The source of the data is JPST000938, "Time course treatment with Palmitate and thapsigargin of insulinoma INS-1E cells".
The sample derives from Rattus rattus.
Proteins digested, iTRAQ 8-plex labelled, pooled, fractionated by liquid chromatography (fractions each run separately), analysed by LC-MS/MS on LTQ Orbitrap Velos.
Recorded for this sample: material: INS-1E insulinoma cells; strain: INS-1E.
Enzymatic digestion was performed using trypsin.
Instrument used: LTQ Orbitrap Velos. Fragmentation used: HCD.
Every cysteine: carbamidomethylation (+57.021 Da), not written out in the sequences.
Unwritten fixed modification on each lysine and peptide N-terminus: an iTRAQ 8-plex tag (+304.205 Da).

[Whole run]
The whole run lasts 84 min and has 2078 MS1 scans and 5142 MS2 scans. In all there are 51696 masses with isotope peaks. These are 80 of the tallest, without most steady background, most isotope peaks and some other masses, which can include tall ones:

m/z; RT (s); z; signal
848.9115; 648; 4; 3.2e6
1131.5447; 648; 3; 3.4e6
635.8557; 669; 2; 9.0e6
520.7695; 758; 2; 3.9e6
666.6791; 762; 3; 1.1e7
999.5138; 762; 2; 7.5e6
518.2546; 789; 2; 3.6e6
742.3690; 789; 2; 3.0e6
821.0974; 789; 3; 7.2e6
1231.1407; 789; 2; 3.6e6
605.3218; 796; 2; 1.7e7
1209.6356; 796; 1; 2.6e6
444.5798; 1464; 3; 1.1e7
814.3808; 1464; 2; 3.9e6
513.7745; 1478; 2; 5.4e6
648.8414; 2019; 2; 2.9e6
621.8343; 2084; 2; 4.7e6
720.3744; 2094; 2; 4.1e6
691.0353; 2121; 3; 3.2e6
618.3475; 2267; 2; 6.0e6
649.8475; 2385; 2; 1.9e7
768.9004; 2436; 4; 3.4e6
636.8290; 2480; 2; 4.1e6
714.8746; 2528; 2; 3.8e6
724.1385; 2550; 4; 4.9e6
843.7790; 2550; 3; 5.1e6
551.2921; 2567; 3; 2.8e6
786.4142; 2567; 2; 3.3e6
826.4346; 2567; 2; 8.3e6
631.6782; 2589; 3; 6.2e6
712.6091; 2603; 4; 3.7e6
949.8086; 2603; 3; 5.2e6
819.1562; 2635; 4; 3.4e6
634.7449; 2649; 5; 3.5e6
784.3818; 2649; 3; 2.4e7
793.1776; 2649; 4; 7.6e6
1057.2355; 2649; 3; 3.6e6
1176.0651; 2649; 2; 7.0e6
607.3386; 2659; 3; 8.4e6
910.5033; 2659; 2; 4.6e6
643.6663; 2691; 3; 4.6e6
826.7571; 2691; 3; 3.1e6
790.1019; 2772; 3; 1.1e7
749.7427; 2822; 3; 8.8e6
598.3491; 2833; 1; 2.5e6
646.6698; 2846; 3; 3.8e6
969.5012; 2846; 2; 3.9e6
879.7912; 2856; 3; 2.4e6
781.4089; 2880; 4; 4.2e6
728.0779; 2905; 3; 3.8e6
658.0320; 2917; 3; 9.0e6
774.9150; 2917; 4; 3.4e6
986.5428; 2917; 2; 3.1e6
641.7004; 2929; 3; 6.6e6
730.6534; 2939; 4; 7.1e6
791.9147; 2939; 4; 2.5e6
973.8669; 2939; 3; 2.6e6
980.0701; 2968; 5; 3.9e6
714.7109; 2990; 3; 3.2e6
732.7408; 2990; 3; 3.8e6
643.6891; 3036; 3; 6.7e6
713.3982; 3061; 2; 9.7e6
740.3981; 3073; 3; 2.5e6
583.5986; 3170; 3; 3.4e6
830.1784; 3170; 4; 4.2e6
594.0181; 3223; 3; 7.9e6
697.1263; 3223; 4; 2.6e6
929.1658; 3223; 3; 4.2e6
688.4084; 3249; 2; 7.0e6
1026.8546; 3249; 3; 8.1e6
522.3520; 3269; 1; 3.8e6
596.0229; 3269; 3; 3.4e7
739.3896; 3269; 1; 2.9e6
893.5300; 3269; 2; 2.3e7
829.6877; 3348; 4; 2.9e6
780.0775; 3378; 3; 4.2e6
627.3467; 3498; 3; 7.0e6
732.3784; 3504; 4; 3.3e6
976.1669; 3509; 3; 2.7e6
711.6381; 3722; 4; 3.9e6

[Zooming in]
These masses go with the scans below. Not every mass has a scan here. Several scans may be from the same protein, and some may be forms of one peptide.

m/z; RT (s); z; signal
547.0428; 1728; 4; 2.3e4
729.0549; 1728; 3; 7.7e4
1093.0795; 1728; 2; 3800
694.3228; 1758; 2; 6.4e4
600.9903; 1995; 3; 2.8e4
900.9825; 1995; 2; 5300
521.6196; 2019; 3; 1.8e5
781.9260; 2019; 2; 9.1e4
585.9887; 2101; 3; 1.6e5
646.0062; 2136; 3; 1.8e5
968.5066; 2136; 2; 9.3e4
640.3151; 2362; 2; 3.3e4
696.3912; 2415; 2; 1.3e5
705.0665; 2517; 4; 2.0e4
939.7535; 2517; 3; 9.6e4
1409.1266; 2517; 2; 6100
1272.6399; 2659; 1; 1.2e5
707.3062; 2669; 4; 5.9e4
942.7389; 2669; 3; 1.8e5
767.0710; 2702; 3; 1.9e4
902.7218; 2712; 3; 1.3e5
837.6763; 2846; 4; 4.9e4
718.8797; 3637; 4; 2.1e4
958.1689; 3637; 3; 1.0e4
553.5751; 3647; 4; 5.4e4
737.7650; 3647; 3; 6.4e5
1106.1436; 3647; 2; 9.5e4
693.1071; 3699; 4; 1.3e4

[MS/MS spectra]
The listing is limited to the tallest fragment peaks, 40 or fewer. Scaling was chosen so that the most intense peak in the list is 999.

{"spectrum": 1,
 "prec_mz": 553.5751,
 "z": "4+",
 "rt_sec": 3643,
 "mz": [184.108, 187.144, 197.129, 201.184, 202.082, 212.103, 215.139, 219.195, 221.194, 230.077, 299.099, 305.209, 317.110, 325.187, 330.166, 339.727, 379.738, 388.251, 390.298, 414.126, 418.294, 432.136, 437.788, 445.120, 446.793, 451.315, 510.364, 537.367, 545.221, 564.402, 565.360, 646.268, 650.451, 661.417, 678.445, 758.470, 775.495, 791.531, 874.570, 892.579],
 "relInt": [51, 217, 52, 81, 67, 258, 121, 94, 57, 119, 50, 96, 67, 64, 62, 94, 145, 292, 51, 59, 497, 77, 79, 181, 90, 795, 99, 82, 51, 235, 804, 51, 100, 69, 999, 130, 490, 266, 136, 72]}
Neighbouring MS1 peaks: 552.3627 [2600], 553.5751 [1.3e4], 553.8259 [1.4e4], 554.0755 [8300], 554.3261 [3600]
Peaks accounted for:
184.11 int. PN-CO
187.14 int. IT-CO
197.13 int. IT-H2O
202.08 int. NS
212.10 int. PN
215.14 int. IT
230.08 int. DN
299.10 int. DNS-H2O
305.21 tag ion
317.11 int. DNS
325.19 int. PNL
330.17 int. TLD
339.73 y3 2+
379.74 y4-NH3 2+
388.25 y4 2+
390.30 a1
418.29 b1
432.14 int. DNSD
451.32 y1
537.37 a2
564.40 y2
565.36 b2
650.45 a3
661.42 y3-NH3
678.45 b3
758.47 y4-NH3
775.50 y4
791.53 b4
874.57 b5-H2O
892.58 b5
Potential peptides:
1. IFLITLDNSDPNLK (0.99)

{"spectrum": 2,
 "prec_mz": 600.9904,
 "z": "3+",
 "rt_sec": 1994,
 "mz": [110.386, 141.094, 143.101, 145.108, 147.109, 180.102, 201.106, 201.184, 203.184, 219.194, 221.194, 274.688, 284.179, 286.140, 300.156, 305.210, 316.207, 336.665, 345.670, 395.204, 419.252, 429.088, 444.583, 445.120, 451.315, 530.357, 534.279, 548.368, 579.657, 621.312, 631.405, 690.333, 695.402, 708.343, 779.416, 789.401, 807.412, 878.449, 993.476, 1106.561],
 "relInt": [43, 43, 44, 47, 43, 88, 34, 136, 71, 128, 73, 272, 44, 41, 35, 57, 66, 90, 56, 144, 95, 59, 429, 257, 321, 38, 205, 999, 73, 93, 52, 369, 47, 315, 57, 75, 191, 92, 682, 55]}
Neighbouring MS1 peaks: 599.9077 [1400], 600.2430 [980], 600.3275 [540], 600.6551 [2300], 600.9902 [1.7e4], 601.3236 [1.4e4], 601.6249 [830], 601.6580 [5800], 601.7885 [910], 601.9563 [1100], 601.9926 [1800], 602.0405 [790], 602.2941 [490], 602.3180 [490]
Peaks accounted for:
274.69 y2 2+
286.14 int. VAD
300.16 int. ADL
305.21 tag ion
419.25 b1
451.32 y1
530.36 y2-H2O
534.28 b2
548.37 y2
579.66 parent-CH4SO 3+
621.31 b3
631.41 y3-CH4SO
690.33 b4-H2O
695.40 y3
708.34 b4
779.42 a5
789.40 b5-H2O
807.41 b5
878.45 b6
993.48 b7
1106.56 b8
Potential peptides:
1. NDSSVADLM(+15.99)PK (0.99)

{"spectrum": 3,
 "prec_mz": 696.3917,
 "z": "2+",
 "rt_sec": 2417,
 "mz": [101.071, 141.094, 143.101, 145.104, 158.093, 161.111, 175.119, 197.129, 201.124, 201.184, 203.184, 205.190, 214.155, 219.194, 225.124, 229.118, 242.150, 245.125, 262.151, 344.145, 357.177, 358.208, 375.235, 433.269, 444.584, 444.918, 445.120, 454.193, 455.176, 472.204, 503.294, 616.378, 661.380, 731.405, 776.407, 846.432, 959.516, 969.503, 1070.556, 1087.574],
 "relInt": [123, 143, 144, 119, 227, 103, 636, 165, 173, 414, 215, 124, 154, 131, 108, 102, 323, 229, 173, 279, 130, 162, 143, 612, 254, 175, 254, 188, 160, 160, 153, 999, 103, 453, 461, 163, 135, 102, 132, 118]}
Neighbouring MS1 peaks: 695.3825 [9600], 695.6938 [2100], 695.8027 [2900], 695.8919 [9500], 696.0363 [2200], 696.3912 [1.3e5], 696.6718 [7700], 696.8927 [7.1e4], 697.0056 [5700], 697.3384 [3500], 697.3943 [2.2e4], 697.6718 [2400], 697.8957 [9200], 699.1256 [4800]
Peaks accounted for:
101.07 Imm-Q
158.09 y1-NH3
175.12 y1
201.12 int. LS
214.16 int. IQ-CO
229.12 int. IN(+0.98)
242.15 int. IQ
245.13 y2-NH3
262.15 y2
344.15 int. IN(+0.98)D
357.18 int. DIQ
358.21 y3-NH3
375.24 y3
433.27 b1
472.20 int. N(+0.98)DIQ
503.29 y4
616.38 y5
661.38 b3
731.41 y6
776.41 b4
846.43 y7
959.52 y8
Potential peptides:
1. QIN(+0.98)DIQLSR (0.99)

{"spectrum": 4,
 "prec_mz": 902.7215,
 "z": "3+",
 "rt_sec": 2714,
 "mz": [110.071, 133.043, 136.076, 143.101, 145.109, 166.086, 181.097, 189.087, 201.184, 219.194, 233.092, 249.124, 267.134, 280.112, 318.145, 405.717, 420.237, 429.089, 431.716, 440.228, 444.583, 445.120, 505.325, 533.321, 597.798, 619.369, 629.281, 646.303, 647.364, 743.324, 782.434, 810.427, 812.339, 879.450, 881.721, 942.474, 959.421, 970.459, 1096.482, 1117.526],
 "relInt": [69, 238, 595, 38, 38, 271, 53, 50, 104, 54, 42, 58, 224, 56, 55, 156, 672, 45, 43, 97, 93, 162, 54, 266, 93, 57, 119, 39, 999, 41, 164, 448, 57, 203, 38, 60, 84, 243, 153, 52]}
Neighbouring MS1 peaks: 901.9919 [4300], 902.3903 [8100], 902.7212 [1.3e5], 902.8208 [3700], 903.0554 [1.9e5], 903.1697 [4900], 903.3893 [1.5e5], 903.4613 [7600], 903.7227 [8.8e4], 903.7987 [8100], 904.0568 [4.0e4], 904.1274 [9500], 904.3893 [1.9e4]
Peaks accounted for:
110.07 Imm-H
133.04 Imm-C(cam)
136.08 Imm-Y
166.09 y1
189.09 int. ST
249.12 y2-H2O
267.13 y2
420.24 b1
505.33 a2
533.32 b2
619.37 a3
647.36 b3
782.43 a4
810.43 b4
942.47 a5
959.42 y9
970.46 b5
1096.48 y10
1117.53 b6
Potential peptides:
1. DLNYCFSGM(+15.99)SDHRYGDGGSTF (0.98)

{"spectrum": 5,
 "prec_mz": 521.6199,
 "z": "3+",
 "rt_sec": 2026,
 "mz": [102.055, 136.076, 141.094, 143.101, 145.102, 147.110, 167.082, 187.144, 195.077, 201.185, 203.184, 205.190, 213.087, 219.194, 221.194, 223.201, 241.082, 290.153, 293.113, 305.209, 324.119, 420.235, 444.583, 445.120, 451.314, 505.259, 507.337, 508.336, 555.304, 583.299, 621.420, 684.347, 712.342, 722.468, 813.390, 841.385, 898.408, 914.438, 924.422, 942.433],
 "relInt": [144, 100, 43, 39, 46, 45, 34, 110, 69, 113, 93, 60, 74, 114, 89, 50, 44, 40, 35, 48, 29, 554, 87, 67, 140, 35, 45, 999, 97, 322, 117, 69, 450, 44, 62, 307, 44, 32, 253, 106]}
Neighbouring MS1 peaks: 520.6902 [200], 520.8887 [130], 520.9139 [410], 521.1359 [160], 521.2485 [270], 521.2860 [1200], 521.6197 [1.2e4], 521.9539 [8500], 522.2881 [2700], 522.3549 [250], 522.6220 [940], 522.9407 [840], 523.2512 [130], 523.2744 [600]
Peaks accounted for:
102.06 Imm-E
136.08 Imm-Y
293.11 int. YE
305.21 tag ion
420.24 b1
451.31 y1
508.34 y2
555.30 a2
583.30 b2
621.42 y3
684.35 a3
712.34 b3
722.47 y4
813.39 a4
841.39 b4
914.44 a5
924.42 b5-H2O
942.43 b5
Potential peptides:
1. DYEETIGK (0.99)

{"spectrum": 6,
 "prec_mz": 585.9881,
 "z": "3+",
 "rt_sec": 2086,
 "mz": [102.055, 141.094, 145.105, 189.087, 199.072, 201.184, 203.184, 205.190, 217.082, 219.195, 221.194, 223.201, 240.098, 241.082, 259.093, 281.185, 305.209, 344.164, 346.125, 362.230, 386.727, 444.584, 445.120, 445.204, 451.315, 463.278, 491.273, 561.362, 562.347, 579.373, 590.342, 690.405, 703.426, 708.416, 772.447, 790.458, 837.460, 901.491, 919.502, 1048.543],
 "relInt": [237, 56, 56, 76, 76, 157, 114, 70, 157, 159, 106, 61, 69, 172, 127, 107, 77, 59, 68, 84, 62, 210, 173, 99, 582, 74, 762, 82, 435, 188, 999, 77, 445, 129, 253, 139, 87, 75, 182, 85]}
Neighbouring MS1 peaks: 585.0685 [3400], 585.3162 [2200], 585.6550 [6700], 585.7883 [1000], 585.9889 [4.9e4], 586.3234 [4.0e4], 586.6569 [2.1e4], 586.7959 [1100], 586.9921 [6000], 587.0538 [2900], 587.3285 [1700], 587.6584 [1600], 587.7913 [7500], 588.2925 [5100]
Peaks accounted for:
102.06 Imm-E
189.09 int. SE-CO
199.07 int. SE-H2O
217.08 int. SE
241.08 int. EE-H2O
259.09 int. EE
305.21 tag ion
346.13 int. SEE
362.23 b1
451.32 y1
463.28 a2
491.27 b2
561.36 y2-H2O
562.35 a3
579.37 y2
590.34 b3
690.41 y3-H2O
703.43 b4
708.42 y3
772.45 b5-H2O
790.46 b5
837.46 y4
901.49 b6-H2O
919.50 b6
1048.54 b7
Potential peptides:
1. GEVLSEEEQK (0.99)

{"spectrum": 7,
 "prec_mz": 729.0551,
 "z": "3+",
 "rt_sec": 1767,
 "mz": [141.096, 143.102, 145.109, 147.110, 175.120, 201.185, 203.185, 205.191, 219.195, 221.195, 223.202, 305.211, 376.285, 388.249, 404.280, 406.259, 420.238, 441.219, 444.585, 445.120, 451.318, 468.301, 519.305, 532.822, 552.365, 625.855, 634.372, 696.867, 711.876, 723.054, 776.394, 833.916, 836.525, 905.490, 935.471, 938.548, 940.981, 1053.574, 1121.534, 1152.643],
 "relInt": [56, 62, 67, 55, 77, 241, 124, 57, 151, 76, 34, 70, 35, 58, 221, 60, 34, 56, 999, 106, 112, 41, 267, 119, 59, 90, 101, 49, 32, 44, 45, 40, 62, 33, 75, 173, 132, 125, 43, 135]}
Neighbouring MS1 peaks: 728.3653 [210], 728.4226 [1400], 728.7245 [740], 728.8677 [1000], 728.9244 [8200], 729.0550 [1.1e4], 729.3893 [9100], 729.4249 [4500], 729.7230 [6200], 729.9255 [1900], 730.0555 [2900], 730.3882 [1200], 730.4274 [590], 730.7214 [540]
Peaks accounted for:
175.12 y1
305.21 tag ion
406.26 b1
468.30 y5 2+
532.82 y6 2+
625.86 y8 2+
634.37 b3
711.88 y10 2+
723.05 parent-H2O 3+
776.39 y11 2+
833.92 y12 2+
836.53 y4
935.47 b6
1121.53 b8
Potential peptides:
1. TIDEGDADEVTKQR (0.99)

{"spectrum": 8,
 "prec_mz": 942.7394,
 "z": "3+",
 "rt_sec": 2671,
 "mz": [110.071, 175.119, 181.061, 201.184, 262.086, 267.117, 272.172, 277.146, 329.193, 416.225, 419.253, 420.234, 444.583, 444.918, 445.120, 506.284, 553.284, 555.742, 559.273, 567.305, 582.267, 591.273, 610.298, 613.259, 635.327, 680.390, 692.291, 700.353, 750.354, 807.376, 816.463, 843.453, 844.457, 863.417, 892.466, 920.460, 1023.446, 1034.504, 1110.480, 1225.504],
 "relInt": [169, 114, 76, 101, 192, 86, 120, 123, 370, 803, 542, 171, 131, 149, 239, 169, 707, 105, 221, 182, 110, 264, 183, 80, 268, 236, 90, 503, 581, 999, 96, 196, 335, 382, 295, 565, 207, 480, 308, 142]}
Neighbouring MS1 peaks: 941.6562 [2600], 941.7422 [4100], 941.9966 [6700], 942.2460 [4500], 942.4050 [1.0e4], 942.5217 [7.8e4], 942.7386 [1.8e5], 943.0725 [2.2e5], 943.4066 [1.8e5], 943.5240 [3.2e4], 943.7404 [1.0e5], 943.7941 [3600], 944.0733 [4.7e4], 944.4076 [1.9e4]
Peaks accounted for:
110.07 Imm-H
175.12 y1
262.09 int. NM(+15.99)
272.17 y2
277.15 y5 2+
329.19 y3
416.23 y4
419.25 b1
506.28 b2
553.28 y5
555.74 y9 2+
613.26 y10 2+
635.33 b3
692.29 y12 2+
700.35 y6
750.35 b4
807.38 b5
863.42 y7
892.47 a6
920.46 b6
1023.45 y8
1034.50 b7
1110.48 y9
1225.50 y10
Potential peptides:
1. NSEDGLNM(+15.99)FDGTDSCYFHSGPR (0.99)

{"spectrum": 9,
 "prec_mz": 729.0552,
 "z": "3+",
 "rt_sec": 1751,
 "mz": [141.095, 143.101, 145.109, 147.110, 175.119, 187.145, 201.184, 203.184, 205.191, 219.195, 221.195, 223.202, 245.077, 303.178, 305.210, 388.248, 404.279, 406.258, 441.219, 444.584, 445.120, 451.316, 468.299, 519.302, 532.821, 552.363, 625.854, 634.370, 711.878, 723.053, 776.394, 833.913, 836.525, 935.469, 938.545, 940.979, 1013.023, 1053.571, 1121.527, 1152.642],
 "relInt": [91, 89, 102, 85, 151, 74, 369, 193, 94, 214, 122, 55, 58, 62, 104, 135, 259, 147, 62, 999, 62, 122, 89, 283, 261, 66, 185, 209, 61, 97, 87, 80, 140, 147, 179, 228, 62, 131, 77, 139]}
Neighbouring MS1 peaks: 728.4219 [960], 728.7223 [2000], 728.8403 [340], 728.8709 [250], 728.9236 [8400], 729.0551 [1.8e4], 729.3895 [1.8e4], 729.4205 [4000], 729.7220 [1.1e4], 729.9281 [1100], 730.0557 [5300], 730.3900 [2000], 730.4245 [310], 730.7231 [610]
The same precursor as scan 7 and at about the same time. Recurring here: that scan's y1, y4, y5 2+, y6 2+, y8 2+, y10 2+, y11 2+ and y12 2+.
Peaks accounted for:
175.12 y1
303.18 y2
305.21 tag ion
406.26 b1
468.30 y5 2+
532.82 y6 2+
625.85 y8 2+
634.37 b3
711.88 y10 2+
723.05 parent-H2O 3+
776.39 y11 2+
833.91 y12 2+
836.53 y4
935.47 b6
1121.53 b8
Potential peptides:
1. TIDEGDADEVTKQR (0.99)

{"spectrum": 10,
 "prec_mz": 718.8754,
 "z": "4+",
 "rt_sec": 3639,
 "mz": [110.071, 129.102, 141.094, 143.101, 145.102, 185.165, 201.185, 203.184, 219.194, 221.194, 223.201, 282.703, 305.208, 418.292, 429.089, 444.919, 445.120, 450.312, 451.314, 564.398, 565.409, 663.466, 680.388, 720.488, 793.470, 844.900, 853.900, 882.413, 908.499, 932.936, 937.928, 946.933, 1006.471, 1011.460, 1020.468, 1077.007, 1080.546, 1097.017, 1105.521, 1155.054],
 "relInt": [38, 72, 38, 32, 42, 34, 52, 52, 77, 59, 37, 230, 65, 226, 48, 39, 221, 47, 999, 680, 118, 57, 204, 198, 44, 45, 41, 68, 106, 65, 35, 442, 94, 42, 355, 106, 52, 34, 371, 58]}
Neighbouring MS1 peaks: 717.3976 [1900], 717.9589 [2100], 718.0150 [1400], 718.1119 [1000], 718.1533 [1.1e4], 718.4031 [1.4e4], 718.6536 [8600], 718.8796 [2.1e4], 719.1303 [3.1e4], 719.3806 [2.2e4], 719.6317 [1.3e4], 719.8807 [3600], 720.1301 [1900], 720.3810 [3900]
Peaks accounted for:
110.07 Imm-H
282.70 y2 2+
305.21 tag ion
418.29 b1
451.31 y1
564.40 y2
565.41 y2 13C
663.47 y3
680.39 b3
720.49 y4
793.47 b4
844.90 b12-H2O 2+
853.90 b12 2+
882.41 b13 2+
908.50 b5
937.93 b14-H2O 2+
946.93 b14 2+
1011.46 b15-H2O 2+
1020.47 b15 2+
1077.01 b16 2+
1080.55 b7
1105.52 b17 2+
1155.05 b18 2+
Potential peptides:
1. IFDLDGDECLSHGEFLGVLK (0.90)

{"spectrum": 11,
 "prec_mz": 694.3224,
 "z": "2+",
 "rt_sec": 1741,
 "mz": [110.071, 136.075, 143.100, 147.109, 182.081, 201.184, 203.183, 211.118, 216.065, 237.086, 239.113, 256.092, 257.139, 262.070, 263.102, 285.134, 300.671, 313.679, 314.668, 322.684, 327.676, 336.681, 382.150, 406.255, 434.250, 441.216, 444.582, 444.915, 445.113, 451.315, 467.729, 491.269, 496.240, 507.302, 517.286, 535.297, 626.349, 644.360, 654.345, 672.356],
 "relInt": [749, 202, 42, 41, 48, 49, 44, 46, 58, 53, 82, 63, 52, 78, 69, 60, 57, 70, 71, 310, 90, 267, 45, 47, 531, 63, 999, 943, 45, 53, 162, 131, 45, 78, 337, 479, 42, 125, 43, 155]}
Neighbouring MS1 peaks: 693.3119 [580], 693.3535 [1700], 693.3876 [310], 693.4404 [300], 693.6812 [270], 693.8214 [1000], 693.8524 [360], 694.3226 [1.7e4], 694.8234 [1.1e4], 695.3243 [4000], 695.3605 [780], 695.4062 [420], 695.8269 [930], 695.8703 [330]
Peaks accounted for: nothing assigned
Potential peptides: unknown

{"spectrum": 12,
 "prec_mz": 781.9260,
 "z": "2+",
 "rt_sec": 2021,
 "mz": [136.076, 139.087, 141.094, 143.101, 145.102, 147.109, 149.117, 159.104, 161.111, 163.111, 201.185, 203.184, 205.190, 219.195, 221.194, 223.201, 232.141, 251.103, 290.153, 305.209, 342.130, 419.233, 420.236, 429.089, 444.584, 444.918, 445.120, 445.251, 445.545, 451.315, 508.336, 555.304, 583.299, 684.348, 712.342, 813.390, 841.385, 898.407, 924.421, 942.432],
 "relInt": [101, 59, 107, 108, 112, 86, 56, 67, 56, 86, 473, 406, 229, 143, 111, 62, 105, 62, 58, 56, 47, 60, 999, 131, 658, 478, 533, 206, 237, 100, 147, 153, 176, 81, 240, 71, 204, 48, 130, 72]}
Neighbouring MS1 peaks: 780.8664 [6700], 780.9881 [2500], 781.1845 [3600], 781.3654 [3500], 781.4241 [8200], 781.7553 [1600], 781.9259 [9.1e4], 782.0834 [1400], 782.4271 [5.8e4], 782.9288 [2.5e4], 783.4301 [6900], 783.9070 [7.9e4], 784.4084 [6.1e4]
The same neutral mass as scan 5, at another charge and at about the same time. Recurring here: scan 5's b1, b2, b3, b4, b5, y1 and y2.
Peaks accounted for:
136.08 Imm-Y
305.21 tag ion
420.24 b1
451.32 y1
508.34 y2
555.30 a2
583.30 b2
684.35 a3
712.34 b3
813.39 a4
841.39 b4
924.42 b5-H2O
942.43 b5
Potential peptides:
1. DYEETIGK (0.99)

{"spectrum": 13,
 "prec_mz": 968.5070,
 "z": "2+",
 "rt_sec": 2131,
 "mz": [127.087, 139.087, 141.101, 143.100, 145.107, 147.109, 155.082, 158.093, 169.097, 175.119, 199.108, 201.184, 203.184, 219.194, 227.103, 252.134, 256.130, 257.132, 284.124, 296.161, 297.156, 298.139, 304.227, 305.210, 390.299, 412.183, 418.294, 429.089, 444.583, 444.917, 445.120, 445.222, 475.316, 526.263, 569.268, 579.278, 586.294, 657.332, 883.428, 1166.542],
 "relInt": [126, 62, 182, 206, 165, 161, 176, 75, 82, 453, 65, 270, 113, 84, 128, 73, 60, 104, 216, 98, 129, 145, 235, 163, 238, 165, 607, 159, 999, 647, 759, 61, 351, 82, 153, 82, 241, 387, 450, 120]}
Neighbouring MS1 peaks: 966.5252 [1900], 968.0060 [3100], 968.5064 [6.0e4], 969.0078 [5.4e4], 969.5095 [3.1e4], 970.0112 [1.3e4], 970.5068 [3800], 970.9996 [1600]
Peaks accounted for:
158.09 y1-NH3
175.12 y1
252.13 int. GPP
256.13 int. TPG
284.12 int. PGE
296.16 int. PPT
297.16 int. PAQ
298.14 int. PEA
305.21 tag ion
390.30 a1
412.18 int. PAQD
418.29 b1
475.32 b2
569.27 y5-NH3
579.28 int. PPTPGE
586.29 y5
657.33 y6
883.43 y8
1166.54 y11
Potential peptides:
1. LGPPTPGEPEAPAQDR (0.90)

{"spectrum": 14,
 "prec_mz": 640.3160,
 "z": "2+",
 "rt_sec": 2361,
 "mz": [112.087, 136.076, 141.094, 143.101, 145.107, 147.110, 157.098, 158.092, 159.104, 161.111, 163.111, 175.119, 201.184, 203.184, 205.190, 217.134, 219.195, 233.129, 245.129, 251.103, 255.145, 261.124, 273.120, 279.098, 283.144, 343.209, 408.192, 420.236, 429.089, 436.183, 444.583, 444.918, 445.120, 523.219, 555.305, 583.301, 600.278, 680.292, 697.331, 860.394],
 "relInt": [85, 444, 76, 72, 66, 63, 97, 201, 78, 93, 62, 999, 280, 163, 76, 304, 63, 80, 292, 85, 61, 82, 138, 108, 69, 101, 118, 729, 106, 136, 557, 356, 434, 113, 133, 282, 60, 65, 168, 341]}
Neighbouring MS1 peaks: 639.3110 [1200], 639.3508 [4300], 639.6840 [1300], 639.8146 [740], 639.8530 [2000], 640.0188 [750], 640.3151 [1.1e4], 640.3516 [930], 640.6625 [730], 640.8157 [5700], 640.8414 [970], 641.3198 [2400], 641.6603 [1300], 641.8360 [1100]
Peaks accounted for:
112.09 Imm-R-NH3
136.08 Imm-Y
158.09 y1-NH3
175.12 y1
217.13 int. PF-CO
233.13 int. YP-CO
245.13 int. PF
251.10 int. YD-CO
261.12 int. YP
273.12 y2-NH3
279.10 int. YD
408.19 int. YPF
420.24 b1
436.18 y3-NH3
523.22 int. PFYD
555.31 a2
583.30 b2
600.28 y4
697.33 y5
860.39 y6
Potential peptides:
1. DYPFYDR (0.99)

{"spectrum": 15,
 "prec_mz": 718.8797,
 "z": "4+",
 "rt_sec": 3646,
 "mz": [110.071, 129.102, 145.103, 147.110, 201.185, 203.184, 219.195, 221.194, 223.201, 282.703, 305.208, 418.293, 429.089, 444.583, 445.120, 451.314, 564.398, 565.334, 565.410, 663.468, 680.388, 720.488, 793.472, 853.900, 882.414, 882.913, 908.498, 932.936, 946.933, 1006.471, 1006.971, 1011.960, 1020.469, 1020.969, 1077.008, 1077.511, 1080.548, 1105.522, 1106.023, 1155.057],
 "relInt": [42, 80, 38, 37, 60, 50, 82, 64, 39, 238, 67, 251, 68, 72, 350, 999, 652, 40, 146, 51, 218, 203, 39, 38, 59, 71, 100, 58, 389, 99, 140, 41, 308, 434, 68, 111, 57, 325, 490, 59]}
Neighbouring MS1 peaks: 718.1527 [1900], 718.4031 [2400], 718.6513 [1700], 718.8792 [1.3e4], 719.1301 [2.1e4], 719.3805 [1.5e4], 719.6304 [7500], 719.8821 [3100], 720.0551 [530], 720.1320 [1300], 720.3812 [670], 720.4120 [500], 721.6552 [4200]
The same precursor as scan 10 and at about the same time. The peaks in common include scan 10's b16 2+, b17 2+, b18 2+, y1, y2, y2 2+, y3 and y4.
Peaks accounted for:
110.07 Imm-H
282.70 y2 2+
305.21 tag ion
418.29 b1
451.31 y1
564.40 y2
565.41 y2 13C
663.47 y3
680.39 b3
720.49 y4
793.47 b4
853.90 b12 2+
882.41 b13 2+
882.91 b13 2+ 13C
908.50 b5
946.93 b14 2+
1020.47 b15 2+
1020.97 b15 2+ 13C
1077.01 b16 2+
1077.51 b16 2+ 13C
1080.55 b7
1105.52 b17 2+
1106.02 b17 2+ 13C
1155.06 b18 2+
Potential peptides:
1. IFDLDGDECLSHGEFLGVLK (0.99)

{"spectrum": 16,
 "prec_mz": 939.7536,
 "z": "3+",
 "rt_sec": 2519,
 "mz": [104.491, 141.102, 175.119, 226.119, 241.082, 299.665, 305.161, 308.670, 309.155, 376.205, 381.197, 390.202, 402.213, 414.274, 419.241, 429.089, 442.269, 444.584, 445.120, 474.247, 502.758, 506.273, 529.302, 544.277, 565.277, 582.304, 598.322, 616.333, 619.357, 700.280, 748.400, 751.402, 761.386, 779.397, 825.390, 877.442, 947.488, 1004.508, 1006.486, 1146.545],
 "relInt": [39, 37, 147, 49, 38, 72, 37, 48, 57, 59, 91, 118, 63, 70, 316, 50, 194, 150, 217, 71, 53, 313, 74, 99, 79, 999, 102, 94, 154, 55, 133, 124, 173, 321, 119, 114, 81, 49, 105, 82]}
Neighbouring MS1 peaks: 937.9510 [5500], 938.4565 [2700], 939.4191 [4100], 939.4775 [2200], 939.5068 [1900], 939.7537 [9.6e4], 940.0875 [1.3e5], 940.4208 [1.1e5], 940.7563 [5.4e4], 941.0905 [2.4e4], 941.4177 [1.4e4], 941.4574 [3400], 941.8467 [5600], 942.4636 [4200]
Peaks accounted for:
175.12 y1
226.12 int. PAG
299.67 b3-H2O 2+
305.16 y2-NH3
308.67 b3 2+
381.20 b4-H2O 2+
390.20 b4 2+
402.21 y3-NH3
414.27 a1
419.24 y3
442.27 b1
474.25 b6 2+
502.76 b7 2+
506.27 y4
529.30 b2
544.28 b8-H2O 2+
598.32 b3-H2O
616.33 b3
619.36 y5
748.40 y6
751.40 a4
761.39 b4-H2O
779.40 b4
877.44 y7
947.49 b6
1004.51 b7
1006.49 y8
1146.55 y10-CH4SO
Potential peptides:
1. HSSYPAGTEEDEGM(+15.99)EEELSPFR (0.99)

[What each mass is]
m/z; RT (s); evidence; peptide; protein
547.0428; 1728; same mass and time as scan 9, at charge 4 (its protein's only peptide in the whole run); TIDEGDADEVTKQR; Kdm3b (rests on one peptide)
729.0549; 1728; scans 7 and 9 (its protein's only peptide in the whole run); TIDEGDADEVTKQR; Kdm3b (rests on one peptide)
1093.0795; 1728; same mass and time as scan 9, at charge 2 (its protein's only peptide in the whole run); TIDEGDADEVTKQR; Kdm3b (rests on one peptide)
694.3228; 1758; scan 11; unknown; -
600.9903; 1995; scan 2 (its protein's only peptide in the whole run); NDSSVADLM(+15.99)PK; Ssh2 (rests on one peptide)
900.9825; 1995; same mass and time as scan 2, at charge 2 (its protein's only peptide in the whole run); NDSSVADLM(+15.99)PK; Ssh2 (rests on one peptide)
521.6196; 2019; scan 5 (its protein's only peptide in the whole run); DYEETIGK; Aldh7a1 (rests on one peptide)
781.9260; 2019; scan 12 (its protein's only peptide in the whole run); DYEETIGK; Aldh7a1 (rests on one peptide)
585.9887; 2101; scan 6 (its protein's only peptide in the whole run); GEVLSEEEQK; Chkb (rests on one peptide)
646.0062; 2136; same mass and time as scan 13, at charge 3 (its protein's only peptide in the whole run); LGPPTPGEPEAPAQDR; Zfp385a (rests on one peptide)
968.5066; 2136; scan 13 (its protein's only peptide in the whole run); LGPPTPGEPEAPAQDR; Zfp385a (rests on one peptide)
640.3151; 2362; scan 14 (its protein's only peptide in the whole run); DYPFYDR; Rbm15 (rests on one peptide)
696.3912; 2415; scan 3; QIN(+0.98)DIQLSR; Eif3i
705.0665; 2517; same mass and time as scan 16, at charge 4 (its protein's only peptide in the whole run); HSSYPAGTEEDEGM(+15.99)EEELSPFR; Bad (rests on one peptide)
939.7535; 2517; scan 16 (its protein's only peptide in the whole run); HSSYPAGTEEDEGM(+15.99)EEELSPFR; Bad (rests on one peptide)
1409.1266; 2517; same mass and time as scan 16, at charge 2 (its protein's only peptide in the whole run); HSSYPAGTEEDEGM(+15.99)EEELSPFR; Bad (rests on one peptide)
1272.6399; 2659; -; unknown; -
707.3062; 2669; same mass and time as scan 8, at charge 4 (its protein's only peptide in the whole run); NSEDGLNM(+15.99)FDGTDSCYFHSGPR; Gbe1 (rests on one peptide)
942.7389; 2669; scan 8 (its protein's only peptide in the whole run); NSEDGLNM(+15.99)FDGTDSCYFHSGPR; Gbe1 (rests on one peptide)
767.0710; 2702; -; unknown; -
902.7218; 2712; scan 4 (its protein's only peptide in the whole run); DLNYCFSGM(+15.99)SDHRYGDGGSTF; Hnrnph1 (rests on one peptide)
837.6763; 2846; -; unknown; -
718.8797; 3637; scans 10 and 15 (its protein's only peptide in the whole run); IFDLDGDECLSHGEFLGVLK; Micu2 (rests on one peptide)
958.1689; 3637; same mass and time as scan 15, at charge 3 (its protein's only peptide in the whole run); IFDLDGDECLSHGEFLGVLK; Micu2 (rests on one peptide)
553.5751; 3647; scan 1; IFLITLDNSDPNLK; Ube4a
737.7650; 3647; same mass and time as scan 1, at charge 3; IFLITLDNSDPNLK; Ube4a
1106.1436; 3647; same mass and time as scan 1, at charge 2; IFLITLDNSDPNLK; Ube4a
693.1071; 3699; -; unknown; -